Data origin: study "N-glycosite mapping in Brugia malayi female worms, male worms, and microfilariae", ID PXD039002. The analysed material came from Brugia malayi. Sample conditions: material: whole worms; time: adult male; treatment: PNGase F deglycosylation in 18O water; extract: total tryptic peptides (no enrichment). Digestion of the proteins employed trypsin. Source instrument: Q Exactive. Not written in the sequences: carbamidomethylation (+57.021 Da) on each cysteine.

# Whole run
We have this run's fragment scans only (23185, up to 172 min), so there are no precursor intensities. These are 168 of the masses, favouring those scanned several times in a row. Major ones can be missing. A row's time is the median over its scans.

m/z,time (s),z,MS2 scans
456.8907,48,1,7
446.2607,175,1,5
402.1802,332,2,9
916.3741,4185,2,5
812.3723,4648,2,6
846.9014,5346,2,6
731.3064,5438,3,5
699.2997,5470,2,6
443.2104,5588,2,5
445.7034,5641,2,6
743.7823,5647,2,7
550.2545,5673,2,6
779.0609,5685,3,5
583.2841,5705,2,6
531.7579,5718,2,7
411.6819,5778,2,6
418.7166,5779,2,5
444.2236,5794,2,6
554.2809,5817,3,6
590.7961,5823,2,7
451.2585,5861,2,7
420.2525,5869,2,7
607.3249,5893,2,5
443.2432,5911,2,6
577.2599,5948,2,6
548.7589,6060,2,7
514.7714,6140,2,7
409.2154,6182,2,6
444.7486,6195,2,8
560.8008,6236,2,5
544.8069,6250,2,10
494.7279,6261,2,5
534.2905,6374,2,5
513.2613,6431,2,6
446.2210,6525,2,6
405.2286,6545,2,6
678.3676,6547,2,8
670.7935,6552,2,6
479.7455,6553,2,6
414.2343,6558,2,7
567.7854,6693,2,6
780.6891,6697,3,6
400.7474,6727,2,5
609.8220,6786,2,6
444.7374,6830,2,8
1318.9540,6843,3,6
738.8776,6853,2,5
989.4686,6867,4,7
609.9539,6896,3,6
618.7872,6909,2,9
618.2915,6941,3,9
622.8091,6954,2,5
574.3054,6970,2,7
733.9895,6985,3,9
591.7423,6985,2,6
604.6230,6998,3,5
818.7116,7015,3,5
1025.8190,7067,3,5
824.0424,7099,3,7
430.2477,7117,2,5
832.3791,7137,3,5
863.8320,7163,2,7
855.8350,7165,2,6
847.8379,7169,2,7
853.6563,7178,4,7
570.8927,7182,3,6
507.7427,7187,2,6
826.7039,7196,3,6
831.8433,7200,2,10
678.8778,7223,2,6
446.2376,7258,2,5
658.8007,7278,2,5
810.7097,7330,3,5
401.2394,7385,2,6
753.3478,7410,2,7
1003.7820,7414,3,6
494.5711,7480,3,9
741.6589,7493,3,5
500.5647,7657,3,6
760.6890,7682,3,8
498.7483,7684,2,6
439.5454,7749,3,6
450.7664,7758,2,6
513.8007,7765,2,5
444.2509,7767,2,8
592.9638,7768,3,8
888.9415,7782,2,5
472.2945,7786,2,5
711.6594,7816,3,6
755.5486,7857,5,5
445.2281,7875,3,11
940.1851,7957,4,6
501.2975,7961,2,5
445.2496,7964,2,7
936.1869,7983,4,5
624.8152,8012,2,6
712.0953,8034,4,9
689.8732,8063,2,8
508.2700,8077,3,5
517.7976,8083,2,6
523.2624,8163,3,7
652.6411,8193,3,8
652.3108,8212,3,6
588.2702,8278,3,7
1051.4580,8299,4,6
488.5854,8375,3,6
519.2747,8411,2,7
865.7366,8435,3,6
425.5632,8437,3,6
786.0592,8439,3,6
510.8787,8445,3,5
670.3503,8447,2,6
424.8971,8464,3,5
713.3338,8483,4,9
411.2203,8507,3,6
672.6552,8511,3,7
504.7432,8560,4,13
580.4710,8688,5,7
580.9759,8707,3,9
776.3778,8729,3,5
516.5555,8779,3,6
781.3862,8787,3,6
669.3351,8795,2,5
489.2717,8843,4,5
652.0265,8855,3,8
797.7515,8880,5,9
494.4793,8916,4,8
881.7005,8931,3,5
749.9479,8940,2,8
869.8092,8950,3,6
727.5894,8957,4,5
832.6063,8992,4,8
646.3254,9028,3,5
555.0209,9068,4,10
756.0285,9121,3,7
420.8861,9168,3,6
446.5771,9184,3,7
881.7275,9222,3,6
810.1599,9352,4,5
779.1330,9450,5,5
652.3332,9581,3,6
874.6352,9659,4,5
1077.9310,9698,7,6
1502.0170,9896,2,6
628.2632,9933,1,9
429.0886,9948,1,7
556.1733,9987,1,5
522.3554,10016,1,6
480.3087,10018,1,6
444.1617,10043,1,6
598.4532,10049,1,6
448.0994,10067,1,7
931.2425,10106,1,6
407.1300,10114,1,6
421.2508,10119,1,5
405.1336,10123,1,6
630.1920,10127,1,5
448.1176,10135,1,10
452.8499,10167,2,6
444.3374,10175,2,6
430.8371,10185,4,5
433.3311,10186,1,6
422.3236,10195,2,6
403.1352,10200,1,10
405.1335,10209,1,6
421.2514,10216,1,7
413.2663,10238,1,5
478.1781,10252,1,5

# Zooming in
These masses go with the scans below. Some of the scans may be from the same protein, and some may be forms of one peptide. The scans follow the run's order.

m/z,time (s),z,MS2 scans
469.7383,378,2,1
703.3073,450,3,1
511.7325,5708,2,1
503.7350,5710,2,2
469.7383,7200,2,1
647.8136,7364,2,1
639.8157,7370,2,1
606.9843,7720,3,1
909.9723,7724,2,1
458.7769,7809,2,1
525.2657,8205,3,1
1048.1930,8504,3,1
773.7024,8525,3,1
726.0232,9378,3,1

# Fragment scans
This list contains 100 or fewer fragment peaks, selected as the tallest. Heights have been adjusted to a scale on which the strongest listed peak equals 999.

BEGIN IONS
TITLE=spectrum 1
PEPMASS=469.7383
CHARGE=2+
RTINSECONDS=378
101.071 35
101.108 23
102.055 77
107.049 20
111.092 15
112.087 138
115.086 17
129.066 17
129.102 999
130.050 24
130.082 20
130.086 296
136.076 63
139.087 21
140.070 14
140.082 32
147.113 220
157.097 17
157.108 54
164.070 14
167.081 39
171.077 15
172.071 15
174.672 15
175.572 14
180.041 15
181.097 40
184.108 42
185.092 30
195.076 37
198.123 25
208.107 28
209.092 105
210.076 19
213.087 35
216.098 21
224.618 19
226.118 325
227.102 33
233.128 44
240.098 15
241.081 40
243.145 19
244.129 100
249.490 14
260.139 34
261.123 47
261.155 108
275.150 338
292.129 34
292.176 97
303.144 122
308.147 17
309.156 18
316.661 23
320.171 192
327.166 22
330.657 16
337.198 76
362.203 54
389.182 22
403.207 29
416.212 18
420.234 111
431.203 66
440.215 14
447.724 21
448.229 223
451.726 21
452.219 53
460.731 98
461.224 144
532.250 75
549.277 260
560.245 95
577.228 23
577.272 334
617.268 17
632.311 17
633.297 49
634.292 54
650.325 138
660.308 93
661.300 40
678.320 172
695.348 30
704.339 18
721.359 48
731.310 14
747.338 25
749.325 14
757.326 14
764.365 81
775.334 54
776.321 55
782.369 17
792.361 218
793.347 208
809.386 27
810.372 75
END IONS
Labelled peaks: y1 at 147.113 | y2 at 261.155 | y3 at 362.203 | y6 at 782.369 | b2 at 320.171 | b3 at 448.229 | b4 at 577.272 | b5 at 678.320 | b6 at 792.361 | y1-H2O at 129.102 | y1-NH3 at 130.086 | y2-H2O at 243.145 | y2-NH3 at 244.129 | b2-NH3 at 303.144 | b3-NH3 at 431.203 | b4-NH3 at 560.245 | b5-H2O at 660.308 | b5-H2O 2+ at 330.657 | b6-NH3 at 775.334 | a2 at 292.176 | a3 at 420.234 | a4 at 549.277 | a5 at 650.325 | a6 at 764.365 | prec-H2O 2+ at 460.731 | prec-NH3 2+ at 461.224 | int. TN at 216.098 | int. YQ at 292.129 | imm. Q at 101.071 | imm. K at 101.108 | imm. E at 102.055 | imm. R-NH3 at 112.087 | imm. Y at 136.076
Proposed peptide: RYQETNK - 0.99

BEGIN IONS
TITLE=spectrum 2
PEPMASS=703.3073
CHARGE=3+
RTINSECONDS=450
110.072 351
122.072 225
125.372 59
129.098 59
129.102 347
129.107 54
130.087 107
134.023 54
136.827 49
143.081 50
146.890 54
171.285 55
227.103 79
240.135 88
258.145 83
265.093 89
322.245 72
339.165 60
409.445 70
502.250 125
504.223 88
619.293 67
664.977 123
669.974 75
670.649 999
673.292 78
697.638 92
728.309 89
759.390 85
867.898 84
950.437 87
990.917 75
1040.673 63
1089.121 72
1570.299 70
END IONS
Labelled peaks: none
Proposed peptide: not identified

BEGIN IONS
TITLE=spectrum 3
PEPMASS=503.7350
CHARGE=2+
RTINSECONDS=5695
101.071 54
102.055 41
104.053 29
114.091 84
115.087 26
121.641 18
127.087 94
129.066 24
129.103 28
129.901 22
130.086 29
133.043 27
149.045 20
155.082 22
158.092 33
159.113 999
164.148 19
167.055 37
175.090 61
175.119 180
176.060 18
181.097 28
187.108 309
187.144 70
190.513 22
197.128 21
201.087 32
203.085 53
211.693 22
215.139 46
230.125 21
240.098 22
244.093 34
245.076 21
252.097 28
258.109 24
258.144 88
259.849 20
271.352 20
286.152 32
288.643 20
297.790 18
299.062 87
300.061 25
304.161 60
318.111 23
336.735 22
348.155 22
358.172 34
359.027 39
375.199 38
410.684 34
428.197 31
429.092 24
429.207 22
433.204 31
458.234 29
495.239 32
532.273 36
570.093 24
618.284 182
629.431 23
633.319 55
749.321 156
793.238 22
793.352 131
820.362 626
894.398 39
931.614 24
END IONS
Labelled peaks: y1 at 175.119 | y2 at 304.161 | y3 at 375.199 | y5 at 618.284 | y6 at 749.321 | y7 at 820.362 | y7 2+ at 410.684 | b2 at 187.108 | b3 at 258.144 | y1-NH3 at 158.092 | y2-H2O at 286.152 | y3-NH3 at 358.172 | a2 at 159.113 | int. AM-CO at 175.090 | int. AE at 201.087 | int. AM at 203.085 | int. DQ at 244.093 | int. AMD at 318.111 | imm. Q at 101.071 | imm. E at 102.055 | imm. M at 104.053
Proposed peptide: SVAMDQAER - 0.99

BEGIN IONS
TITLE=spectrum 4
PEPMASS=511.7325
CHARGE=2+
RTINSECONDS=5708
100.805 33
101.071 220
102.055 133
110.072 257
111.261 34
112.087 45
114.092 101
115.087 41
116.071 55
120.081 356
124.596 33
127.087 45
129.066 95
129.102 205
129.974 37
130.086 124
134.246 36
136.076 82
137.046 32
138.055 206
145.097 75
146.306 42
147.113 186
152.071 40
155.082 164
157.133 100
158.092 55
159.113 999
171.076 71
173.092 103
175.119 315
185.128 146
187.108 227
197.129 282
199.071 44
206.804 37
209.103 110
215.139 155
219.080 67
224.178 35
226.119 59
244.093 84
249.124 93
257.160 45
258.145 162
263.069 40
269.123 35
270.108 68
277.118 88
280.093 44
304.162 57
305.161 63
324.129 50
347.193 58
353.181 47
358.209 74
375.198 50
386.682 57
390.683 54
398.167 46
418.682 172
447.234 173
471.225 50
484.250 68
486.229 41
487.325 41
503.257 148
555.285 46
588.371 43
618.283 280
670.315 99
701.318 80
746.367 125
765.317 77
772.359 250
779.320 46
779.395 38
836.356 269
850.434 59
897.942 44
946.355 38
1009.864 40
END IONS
Compared with scan 3, this peptide measures about 16.00 Da heavier. Shared peaks include scan 3's b2, b3, y1, y2, y3 and y5. Shifted by that mass, divided by the ion's charge: that scan's y6 to 765.317, y7 to 836.356, y7 2+ to 418.682.
Labelled peaks: y1 at 175.119 | y2 at 304.162 | y3 at 375.198 | y4 at 503.257 | y5 at 618.283 | y6 at 765.317 | y7 at 836.356 | y7 2+ at 418.682 | b2 at 187.108 | b3 at 258.145 | y1-NH3 at 158.092 | y4-NH3 at 486.229 | y6-CH4SO at 701.318 | y7-CH4SO at 772.359 | y7-CH4SO 2+ at 386.682 | a2 at 159.113 | imm. Q at 101.071 | imm. E at 102.055 | imm. R-NH3 at 112.087
Proposed peptide: SVAM[Oxidation]DQAER - 0.99

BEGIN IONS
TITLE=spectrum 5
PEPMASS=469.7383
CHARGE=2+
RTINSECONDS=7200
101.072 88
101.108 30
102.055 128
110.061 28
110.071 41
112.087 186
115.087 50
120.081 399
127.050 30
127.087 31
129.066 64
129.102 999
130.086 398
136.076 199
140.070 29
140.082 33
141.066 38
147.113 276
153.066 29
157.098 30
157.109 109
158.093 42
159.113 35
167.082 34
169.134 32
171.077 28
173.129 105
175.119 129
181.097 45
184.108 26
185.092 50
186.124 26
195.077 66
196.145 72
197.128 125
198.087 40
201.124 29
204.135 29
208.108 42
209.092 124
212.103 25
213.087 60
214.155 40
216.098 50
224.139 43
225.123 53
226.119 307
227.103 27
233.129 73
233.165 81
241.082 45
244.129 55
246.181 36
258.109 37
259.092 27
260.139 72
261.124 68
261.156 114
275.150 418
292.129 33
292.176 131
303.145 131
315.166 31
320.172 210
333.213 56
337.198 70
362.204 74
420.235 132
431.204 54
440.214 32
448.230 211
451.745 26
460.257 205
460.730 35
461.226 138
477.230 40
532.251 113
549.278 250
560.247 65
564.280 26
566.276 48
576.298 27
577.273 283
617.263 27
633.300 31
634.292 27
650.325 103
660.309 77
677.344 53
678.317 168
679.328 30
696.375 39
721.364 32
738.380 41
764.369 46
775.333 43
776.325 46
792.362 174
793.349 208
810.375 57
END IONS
The same precursor as scan 1, but 114 min later. The peaks in common include that scan's b2, b3, b4, b5, b6, y1, y2 and y3.
Labelled peaks: y1 at 147.113 | y2 at 261.156 | y3 at 362.204 | b2 at 320.172 | b3 at 448.230 | b4 at 577.273 | b5 at 678.317 | b6 at 792.362 | y1-H2O at 129.102 | y1-NH3 at 130.086 | y2-NH3 at 244.129 | b2-NH3 at 303.145 | b3-NH3 at 431.204 | b4-NH3 at 560.247 | b5-H2O at 660.309 | b6-NH3 at 775.333 | a2 at 292.176 | a3 at 420.235 | a4 at 549.278 | a5 at 650.325 | a6 at 764.369 | prec-H2O 2+ at 460.730 | prec-NH3 2+ at 461.226 | imm. Q at 101.072 | imm. K at 101.108 | imm. E at 102.055 | imm. R-NH3 at 112.087 | imm. Y at 136.076
Proposed peptide: RYQETNK - 0.99

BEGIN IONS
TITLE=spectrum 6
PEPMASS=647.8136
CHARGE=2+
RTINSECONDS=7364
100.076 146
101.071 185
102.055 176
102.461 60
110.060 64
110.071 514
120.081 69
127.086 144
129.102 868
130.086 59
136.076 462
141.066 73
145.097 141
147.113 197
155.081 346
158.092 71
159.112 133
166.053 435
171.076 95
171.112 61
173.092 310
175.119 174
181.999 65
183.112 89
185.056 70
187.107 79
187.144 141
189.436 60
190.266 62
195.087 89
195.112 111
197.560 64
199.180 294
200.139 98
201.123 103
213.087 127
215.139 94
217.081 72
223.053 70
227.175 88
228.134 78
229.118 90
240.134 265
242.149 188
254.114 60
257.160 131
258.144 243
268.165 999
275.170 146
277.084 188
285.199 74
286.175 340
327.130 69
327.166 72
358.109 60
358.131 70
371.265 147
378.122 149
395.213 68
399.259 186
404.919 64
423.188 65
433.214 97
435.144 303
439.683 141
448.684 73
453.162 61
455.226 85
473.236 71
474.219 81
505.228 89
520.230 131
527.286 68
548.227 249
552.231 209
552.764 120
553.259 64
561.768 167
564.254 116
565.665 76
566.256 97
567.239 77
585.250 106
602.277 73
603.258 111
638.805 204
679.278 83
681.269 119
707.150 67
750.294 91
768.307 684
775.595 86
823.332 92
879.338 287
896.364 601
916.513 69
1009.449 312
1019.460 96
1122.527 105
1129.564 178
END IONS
Labelled peaks: y1 at 166.053 | y4 at 552.231 | y5 at 681.269 | y6 at 768.307 | y7 at 896.364 | y7 2+ at 448.684 | y8 at 1009.449 | y8 2+ at 505.228 | y9 at 1122.527 | y9 2+ at 561.768 | b2 at 173.092 | b3 at 286.175 | b4 at 399.259 | b10 at 1129.564 | y2-H2O at 277.084 | y6-H2O at 750.294 | y7-NH3 at 879.338 | y7-H2O 2+ at 439.683 | y9-H2O 2+ at 552.764 | y9-NH3 2+ at 553.259 | b2-H2O at 155.081 | b3-H2O at 268.165 | a2 at 145.097 | a4 at 371.265 | prec-H2O 2+ at 638.805 | int. QSEK at 473.236 | int. SEKE at 474.219 | imm. Q at 101.071 | imm. E at 102.055
Proposed peptide: ATLLQSEKEEM[Oxidation] - 0.99

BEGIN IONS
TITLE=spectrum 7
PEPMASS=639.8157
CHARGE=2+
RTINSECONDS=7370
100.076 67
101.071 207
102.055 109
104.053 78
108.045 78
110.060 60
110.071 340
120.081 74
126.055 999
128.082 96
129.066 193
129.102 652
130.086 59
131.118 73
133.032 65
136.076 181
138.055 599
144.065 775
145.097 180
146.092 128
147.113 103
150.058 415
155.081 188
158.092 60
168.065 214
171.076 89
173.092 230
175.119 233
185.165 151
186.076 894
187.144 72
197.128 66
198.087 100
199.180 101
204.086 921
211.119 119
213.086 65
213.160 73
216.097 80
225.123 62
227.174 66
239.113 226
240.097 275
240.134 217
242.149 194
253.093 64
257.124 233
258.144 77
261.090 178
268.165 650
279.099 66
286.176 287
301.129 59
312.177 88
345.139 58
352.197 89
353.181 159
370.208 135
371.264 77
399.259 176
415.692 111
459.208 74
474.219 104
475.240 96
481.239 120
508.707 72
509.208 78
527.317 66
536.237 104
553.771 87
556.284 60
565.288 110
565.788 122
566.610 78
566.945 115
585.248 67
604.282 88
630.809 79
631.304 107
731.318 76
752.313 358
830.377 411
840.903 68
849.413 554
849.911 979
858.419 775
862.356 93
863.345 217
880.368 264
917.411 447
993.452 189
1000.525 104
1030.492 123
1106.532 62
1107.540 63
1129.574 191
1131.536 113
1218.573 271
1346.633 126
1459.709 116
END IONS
Relative to scan 6, the neutral mass is about 16.00 Da lighter. Shared peaks include that scan's b2, b3, b4 and b10. Moved by the same mass: scan 6's y1 to 150.058, y4 to 536.237, y6 to 752.313, y7 to 880.368, y8 to 993.452.
Labelled peaks: y1 at 150.058 | y2 at 279.099 | y4 at 536.237 | y6 at 752.313 | y7 at 880.368 | y8 at 993.452 | y9 at 1106.532 | y9 2+ at 553.771 | b2 at 173.092 | b3 at 286.176 | b4 at 399.259 | b5 at 527.317 | b9 at 1000.525 | b10 at 1129.574 | b10 2+ at 565.288 | y2-H2O at 261.090 | y7-H2O at 862.356 | y7-NH3 at 863.345 | b2-H2O at 155.081 | b3-H2O at 268.165 | b10-H2O 2+ at 556.284 | a2 at 145.097 | a4 at 371.264 | prec-H2O 2+ at 630.809 | prec-NH3 2+ at 631.304 | int. QSE at 345.139 | int. SEKE at 474.219 | imm. Q at 101.071 | imm. E at 102.055 | imm. M at 104.053 | b10 2+ iso1 at 565.788 | y9 iso1 at 1107.540
Proposed peptide: ATLLQSEKEEM - 0.99

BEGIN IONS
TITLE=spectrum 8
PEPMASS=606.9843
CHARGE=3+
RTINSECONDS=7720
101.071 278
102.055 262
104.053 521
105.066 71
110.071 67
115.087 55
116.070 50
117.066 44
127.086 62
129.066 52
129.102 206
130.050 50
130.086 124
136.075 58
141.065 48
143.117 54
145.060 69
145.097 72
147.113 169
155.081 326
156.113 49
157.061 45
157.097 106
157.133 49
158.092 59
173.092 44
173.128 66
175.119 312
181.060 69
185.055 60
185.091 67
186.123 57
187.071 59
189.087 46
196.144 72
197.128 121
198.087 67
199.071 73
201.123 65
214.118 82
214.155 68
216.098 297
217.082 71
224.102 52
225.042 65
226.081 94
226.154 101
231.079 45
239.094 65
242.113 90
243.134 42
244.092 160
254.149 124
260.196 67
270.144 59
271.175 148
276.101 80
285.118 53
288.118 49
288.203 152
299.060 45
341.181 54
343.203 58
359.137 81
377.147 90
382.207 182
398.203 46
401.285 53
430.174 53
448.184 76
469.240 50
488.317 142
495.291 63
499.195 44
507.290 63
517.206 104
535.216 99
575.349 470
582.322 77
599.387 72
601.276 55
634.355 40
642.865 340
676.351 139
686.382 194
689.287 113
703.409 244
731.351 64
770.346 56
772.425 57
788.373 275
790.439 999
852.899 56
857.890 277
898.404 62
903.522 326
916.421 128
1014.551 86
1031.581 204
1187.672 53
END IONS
Labelled peaks: y1 at 175.119 | y2 at 288.203 | y3 at 401.285 | y4 at 488.317 | y5 at 575.349 | y6 at 703.409 | y7 at 790.439 | y8 at 903.522 | y9 at 1031.581 | y11 at 1187.672 | y12 2+ at 642.865 | y13 2+ at 686.382 | y15 2+ at 772.425 | b2 at 145.060 | b3 at 276.101 | b4 at 377.147 | b5 at 448.184 | b6 at 535.216 | b8 at 689.287 | b10 at 916.421 | y1-NH3 at 158.092 | y2-NH3 at 271.175 | y6-H2O 2+ at 343.203 | y9-NH3 at 1014.551 | y9-H2O 2+ at 507.290 | y12-NH3 2+ at 634.355 | b4-H2O at 359.137 | b5-H2O at 430.174 | b6-H2O at 517.206 | b9-H2O at 770.346 | b10-H2O at 898.404 | a2 at 117.066 | int. PG-CO at 127.086 | int. GV-CO at 129.102 | int. TA-CO at 145.097 | int. PG at 155.081 | int. GV at 157.097 | int. TA at 173.092 | int. IS-CO at 173.128 | int. SP at 185.091 | int. SQ-H2O at 198.087 | int. IS at 201.123 | int. SQ at 216.098 | int. SPG-H2O at 224.102 | int. SPG at 242.113 | int. PGV at 254.149 | int. SPGV at 341.181 | int. PGVQ at 382.207 | int. PGVQI at 495.291 | int. PGVQIS at 582.322 | imm. Q at 101.071 | imm. M at 104.053
Proposed peptide: SGMTASPGVQISQSSILR - 0.99

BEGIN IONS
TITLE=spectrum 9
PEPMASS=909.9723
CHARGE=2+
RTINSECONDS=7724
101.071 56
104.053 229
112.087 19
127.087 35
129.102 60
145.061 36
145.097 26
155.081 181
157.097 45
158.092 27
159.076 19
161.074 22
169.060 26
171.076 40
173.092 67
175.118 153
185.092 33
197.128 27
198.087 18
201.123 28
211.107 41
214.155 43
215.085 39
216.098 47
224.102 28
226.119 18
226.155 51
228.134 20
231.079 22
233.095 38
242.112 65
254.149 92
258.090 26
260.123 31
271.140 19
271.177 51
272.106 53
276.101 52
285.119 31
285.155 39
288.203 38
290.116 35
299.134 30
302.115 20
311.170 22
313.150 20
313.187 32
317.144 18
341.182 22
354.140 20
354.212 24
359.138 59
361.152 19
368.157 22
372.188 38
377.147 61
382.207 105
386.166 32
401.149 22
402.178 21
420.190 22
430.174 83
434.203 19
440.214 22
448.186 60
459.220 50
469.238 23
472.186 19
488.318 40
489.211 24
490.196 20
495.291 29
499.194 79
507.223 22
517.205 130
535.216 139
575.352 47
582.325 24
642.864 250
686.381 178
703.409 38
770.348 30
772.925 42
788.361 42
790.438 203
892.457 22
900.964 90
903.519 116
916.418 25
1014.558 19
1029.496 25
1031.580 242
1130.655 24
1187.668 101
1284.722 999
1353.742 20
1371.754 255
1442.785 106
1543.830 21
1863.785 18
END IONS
The same neutral mass as scan 8, at another charge and at about the same time. Shared peaks include that scan's y5, y6, y7, y8, y9, y11, y12 2+ and y13 2+.
Labelled peaks: y1 at 175.118 | y2 at 288.203 | y4 at 488.318 | y5 at 575.352 | y6 at 703.409 | y7 at 790.438 | y8 at 903.519 | y9 at 1031.580 | y10 at 1130.655 | y11 at 1187.668 | y12 at 1284.722 | y12 2+ at 642.864 | y13 at 1371.754 | y13 2+ at 686.381 | y14 at 1442.785 | y15 at 1543.830 | b2 at 145.061 | b3 at 276.101 | b4 at 377.147 | b5 at 448.186 | b6 at 535.216 | b9 at 788.361 | b10 at 916.418 | b11 at 1029.496 | y1-NH3 at 158.092 | y2-NH3 at 271.177 | y9-NH3 at 1014.558 | y13-H2O at 1353.742 | b3-H2O at 258.090 | b4-H2O at 359.138 | b5-H2O at 430.174 | b6-H2O at 517.205 | b9-H2O at 770.348 | a5 at 420.190 | a6 at 507.223 | prec-H2O 2+ at 900.964 | int. PG-CO at 127.087 | int. GV-CO at 129.102 | int. TA-CO at 145.097 | int. PG at 155.081 | int. GV at 157.097 | int. AS at 159.076 | int. TA at 173.092 | int. SP at 185.092 | int. SQ-H2O at 198.087 | int. IS at 201.123 | int. MT-H2O at 215.085 | int. SQ at 216.098 | int. SPG-H2O at 224.102 | int. VQ at 228.134 | int. MT at 233.095 | int. SPG at 242.112 | int. PGV at 254.149 | int. TAS at 260.123 | int. GMT-H2O at 272.106 | int. GVQ at 285.155 | int. GMT at 290.116 | int. ASPG at 313.150 | int. SPGV at 341.182 | int. GMTA at 361.152 | int. PGVQ at 382.207 | int. PGVQI at 495.291 | int. PGVQIS at 582.325 | imm. Q at 101.071 | imm. M at 104.053 | imm. R-NH3 at 112.087
Proposed peptide: SGMTASPGVQISQSSILR - 0.99

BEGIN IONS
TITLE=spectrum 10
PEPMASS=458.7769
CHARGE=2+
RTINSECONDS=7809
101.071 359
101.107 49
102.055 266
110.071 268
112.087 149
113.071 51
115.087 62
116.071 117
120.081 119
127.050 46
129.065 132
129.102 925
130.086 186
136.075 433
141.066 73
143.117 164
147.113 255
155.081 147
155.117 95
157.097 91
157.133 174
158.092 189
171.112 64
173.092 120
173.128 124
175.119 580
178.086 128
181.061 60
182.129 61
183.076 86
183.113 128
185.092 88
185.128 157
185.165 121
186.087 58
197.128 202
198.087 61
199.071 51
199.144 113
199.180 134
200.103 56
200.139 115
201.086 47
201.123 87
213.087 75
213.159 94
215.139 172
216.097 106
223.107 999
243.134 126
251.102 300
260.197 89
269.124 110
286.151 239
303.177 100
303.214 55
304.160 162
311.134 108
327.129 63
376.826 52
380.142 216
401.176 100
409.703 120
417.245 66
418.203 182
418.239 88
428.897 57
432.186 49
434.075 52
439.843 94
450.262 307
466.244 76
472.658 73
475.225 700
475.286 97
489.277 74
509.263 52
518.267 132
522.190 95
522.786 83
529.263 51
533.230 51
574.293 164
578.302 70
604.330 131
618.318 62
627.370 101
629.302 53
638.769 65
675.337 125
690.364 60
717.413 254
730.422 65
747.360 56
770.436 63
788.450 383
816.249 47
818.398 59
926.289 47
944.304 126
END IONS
Labelled peaks: y1 at 147.113 | y2 at 260.197 | y4 at 475.286 | y5 at 604.330 | y6 at 717.413 | y7 at 788.450 | b2 at 200.139 | b7 at 770.436 | y1-H2O at 129.102 | y1-NH3 at 130.086 | b2-H2O at 182.129 | b2-NH3 at 183.113 | a1 at 101.107 | prec-NH3 2+ at 450.262 | imm. Q at 101.071 | imm. E at 102.055
Proposed peptide: KALESQLK - 0.90

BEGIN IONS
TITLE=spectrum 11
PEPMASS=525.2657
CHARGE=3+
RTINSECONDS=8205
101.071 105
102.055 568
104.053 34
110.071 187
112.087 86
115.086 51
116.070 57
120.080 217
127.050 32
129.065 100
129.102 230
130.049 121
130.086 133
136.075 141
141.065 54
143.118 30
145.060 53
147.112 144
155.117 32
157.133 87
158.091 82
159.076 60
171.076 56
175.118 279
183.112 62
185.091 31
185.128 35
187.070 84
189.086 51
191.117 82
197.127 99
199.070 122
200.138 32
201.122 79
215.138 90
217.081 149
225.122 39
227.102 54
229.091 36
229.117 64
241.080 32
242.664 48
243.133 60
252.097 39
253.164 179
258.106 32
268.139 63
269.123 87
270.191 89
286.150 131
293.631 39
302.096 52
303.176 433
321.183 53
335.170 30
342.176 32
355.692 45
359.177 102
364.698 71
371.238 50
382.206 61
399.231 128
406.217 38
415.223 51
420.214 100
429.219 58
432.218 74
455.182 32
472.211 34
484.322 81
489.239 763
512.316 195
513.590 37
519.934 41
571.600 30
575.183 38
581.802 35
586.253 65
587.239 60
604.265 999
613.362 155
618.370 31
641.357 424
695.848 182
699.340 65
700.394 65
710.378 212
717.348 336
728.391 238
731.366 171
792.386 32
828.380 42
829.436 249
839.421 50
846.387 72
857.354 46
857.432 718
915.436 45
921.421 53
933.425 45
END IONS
Labelled peaks: y1 at 175.118 | y2 at 303.176 | y3 at 432.218 | y4 at 489.239 | y5 at 604.265 | y6 at 717.348 | y6 2+ at 359.177 | y7 at 846.387 | y8 at 933.425 | b2 at 270.191 | b3 at 399.231 | b4 at 512.316 | b5 at 641.357 | b5 2+ at 321.183 | b6 at 728.391 | b6 2+ at 364.698 | b7 at 857.432 | b7 2+ at 429.219 | y1-NH3 at 158.091 | y2-NH3 at 286.150 | y4-NH3 at 472.211 | y5-H2O at 586.253 | y5-NH3 at 587.239 | y5-H2O 2+ at 293.631 | y6-H2O at 699.340 | y7-H2O at 828.380 | b2-NH3 at 253.164 | b3-NH3 at 382.206 | b3-H2O 2+ at 191.117 | b6-H2O at 710.378 | b6-H2O 2+ at 355.692 | b7-H2O at 839.421 | b7-H2O 2+ at 420.214 | a3 at 371.238 | a4 at 484.322 | a5 at 613.362 | a6 at 700.394 | a7 at 829.436 | int. GE-CO at 159.076 | int. GE at 187.070 | int. ES-CO at 189.086 | int. ES-H2O at 199.070 | int. LD-CO at 201.122 | int. EL-CO at 215.138 | int. ES at 217.081 | int. EL-H2O at 225.122 | int. LD at 229.117 | int. EL at 243.133 | int. EQ at 258.106 | int. DGE at 302.096 | imm. Q at 101.071 | imm. E at 102.055 | imm. R-NH3 at 112.087
Proposed peptide: IRELESELDGEQR - 0.99

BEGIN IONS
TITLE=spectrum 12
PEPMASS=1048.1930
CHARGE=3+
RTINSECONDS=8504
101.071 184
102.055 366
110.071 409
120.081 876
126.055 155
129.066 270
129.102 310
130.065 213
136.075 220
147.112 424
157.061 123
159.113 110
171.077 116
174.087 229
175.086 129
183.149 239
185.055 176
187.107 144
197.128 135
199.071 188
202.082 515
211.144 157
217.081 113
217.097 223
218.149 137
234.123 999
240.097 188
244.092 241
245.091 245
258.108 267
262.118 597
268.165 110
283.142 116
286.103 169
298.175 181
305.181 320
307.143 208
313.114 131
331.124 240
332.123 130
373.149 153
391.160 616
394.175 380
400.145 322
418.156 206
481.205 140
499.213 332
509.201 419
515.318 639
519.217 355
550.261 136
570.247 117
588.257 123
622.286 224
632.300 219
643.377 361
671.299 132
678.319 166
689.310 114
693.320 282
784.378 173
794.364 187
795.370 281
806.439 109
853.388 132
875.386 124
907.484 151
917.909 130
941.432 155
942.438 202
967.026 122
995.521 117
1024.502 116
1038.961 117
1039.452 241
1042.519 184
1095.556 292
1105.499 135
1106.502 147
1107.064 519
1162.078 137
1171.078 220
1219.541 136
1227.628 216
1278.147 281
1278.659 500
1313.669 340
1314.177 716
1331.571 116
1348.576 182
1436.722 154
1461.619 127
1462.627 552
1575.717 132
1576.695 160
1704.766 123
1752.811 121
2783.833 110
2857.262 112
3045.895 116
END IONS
Labelled peaks: y1 at 147.112 | y2 at 218.149 | y3 at 305.181 | y5 at 515.318 | y7 at 643.377 | y8 at 806.439 | y9 at 907.484 | y11 at 1095.556 | y14 at 1436.722 | y21 2+ at 1107.064 | y22 2+ at 1171.078 | y23 2+ at 1227.628 | y24 2+ at 1278.147 | y25 2+ at 1313.669 | b2 at 202.082 | b3 at 331.124 | b4 at 418.156 | b6 at 588.257 | b7 at 689.310 | b19 2+ at 1024.502 | y1-H2O at 129.102 | y22-H2O 2+ at 1162.078 | b2-NH3 at 185.055 | b3-H2O at 313.114 | b4-H2O at 400.145 | b5-H2O at 499.213 | b6-H2O at 570.247 | b7-H2O at 671.299 | b8-H2O at 784.378 | b15-H2O 2+ at 795.370 | a2 at 174.087 | prec-NH3 3+ at 1042.519 | int. PLS at 298.175 | int. PSVHE at 550.261 | int. PSVHEQ at 678.319 | imm. Q at 101.071 | imm. E at 102.055 | imm. H at 110.071 | imm. Y at 136.075 | y24 2+ iso1 at 1278.659 | y25 2+ iso1 at 1314.177
Proposed peptide: NSESVATIQPSVHEQVNNLTSTYGAPLSAK - 0.99
Probable second peptide in the scan: NFEQINENYFTALDSCK (2+, m/z 1046.97): b2 at 262.118 | y2 at 307.143 | b3 at 391.160 | y3 at 394.175 | y4 at 509.201 | b4 at 519.217 | y5 at 622.286 | b5 at 632.300 | y6 at 693.320 | y7 at 794.364 | b7 at 875.386 | y8 at 941.432 | y12 at 1461.619

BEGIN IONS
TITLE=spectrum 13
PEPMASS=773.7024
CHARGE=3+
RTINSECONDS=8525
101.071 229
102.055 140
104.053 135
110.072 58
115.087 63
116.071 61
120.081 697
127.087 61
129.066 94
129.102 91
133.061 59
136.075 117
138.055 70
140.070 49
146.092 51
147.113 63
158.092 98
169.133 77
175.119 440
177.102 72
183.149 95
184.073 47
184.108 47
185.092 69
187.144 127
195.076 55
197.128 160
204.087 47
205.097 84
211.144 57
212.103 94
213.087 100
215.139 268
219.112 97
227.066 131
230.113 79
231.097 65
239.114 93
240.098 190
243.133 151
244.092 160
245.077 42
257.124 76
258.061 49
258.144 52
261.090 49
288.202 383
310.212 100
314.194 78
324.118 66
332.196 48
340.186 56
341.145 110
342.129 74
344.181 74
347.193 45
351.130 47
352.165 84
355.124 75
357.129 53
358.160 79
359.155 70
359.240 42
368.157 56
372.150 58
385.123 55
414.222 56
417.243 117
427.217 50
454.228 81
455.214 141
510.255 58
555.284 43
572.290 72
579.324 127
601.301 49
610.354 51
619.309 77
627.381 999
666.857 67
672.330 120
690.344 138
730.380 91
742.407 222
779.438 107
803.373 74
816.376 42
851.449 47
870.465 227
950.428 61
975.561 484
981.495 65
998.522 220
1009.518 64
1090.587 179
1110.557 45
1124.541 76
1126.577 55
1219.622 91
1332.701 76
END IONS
Labelled peaks: y1 at 175.119 | y2 at 288.202 | y3 at 417.243 | y5 at 627.381 | y5 2+ at 314.194 | y6 at 742.407 | y7 at 870.465 | y8 at 998.522 | y9 at 1126.577 | b2 at 230.113 | b3 at 359.155 | b5 at 619.309 | b6 at 690.344 | b8 at 950.428 | y1-NH3 at 158.092 | y5-NH3 at 610.354 | y8-NH3 at 981.495 | y9-NH3 2+ at 555.284 | b2-H2O at 212.103 | b2-NH3 at 213.087 | b3-H2O at 341.145 | b3-NH3 at 342.129 | b4-H2O at 454.228 | b4-NH3 at 455.214 | b5-H2O at 601.301 | b6-H2O at 672.330 | b7-H2O at 803.373 | a1 at 101.071 | int. PL-CO at 183.149 | int. PL at 211.144 | int. EL-CO at 215.139 | int. FA at 219.112 | int. ED-H2O at 227.066 | int. TE at 231.097 | int. EL at 243.133 | int. DQ at 244.092 | int. ED at 245.077 | int. QQ at 257.124 | int. ME at 261.090 | int. LFA at 332.196 | int. PLE at 340.186 | int. TEL at 344.181 | int. DQQ at 372.150 | imm. E at 102.055 | imm. M at 104.053 | imm. F at 120.081
Proposed peptide: QTELFAMEDQQQQDPLELR - 0.99

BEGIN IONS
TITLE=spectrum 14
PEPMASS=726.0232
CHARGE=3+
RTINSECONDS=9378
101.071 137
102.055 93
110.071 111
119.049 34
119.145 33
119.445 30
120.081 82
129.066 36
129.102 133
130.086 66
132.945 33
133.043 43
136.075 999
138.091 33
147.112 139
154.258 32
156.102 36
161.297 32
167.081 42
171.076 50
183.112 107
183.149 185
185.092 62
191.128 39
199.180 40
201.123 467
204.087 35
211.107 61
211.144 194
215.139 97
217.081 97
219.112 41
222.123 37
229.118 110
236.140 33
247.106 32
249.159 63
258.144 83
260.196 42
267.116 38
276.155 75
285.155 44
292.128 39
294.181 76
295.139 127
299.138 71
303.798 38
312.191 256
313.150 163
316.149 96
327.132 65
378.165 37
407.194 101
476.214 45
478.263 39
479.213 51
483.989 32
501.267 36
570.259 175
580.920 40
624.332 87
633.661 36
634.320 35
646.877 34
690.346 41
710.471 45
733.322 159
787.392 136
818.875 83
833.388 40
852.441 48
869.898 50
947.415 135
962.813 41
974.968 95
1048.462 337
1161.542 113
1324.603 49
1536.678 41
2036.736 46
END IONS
Labelled peaks: y1 at 147.112 | y2 at 276.155 | y3 at 407.194 | y4 at 570.259 | y5 at 733.322 | y7 at 947.415 | y8 at 1048.462 | y9 at 1161.542 | y10 at 1324.603 | y13 2+ at 818.875 | b2 at 229.118 | b8 at 852.441 | y1-H2O at 129.102 | y1-NH3 at 130.086 | y2-H2O at 258.144 | b2-H2O at 211.107 | a1 at 102.055 | a2 at 201.123 | int. PS-H2O at 167.081 | int. PL-CO at 183.149 | int. PS at 185.092 | int. PL at 211.144 | int. LT at 215.139 | int. TD at 217.081 | int. QY at 292.128 | int. PLT-H2O at 294.181 | int. PSQ-H2O at 295.139 | int. YY-CO at 299.138 | int. PLT at 312.191 | int. PSQ at 313.150 | int. TDV at 316.149 | int. YY at 327.132 | int. DVY at 378.165 | int. PSQY at 476.214 | int. TDVY at 479.213 | int. PLTPSQ at 624.332 | int. PSQYIT at 690.346 | imm. Q at 101.071 | imm. Y at 136.075
Proposed peptide: EVPLTPSQYITDVYYMEK - 0.99

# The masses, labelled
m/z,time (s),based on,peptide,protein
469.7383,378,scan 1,RYQETNK,bma-unc-54.2
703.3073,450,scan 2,unlabelled,-
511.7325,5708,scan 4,SVAM[Oxidation]DQAER,bma-unc-54.2
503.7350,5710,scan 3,SVAMDQAER,bma-unc-54.2
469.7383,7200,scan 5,RYQETNK,bma-unc-54.2
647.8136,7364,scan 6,ATLLQSEKEEM[Oxidation],bma-unc-54.2
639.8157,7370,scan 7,ATLLQSEKEEM,bma-unc-54.2
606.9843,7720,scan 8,SGMTASPGVQISQSSILR,bma-unc-54.2
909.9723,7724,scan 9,SGMTASPGVQISQSSILR,bma-unc-54.2
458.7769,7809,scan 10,KALESQLK,bma-unc-54.2
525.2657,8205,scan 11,IRELESELDGEQR,bma-unc-54.2
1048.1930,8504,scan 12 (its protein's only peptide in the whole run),NSESVATIQPSVHEQVNNLTSTYGAPLSAK,Bm6960 (A0A0J9Y8Y0) (rests on one peptide)
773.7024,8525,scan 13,QTELFAMEDQQQQDPLELR,bma-suca-1
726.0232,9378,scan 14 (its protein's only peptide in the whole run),EVPLTPSQYITDVYYMEK,Bm4597 (A0A0J9XY92) (rests on one peptide)

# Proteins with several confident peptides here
- Scans 1, 3, 4, 5, 6, 7, 8, 9, 10 and 11: 6 peptides of BMA-UNC-54 (bma-unc-54.2, A0A0K0JD94). These scans cover residues 1685-1704, 1791-1798, 1826-1845 and 1933-1950 of its 1957 residues.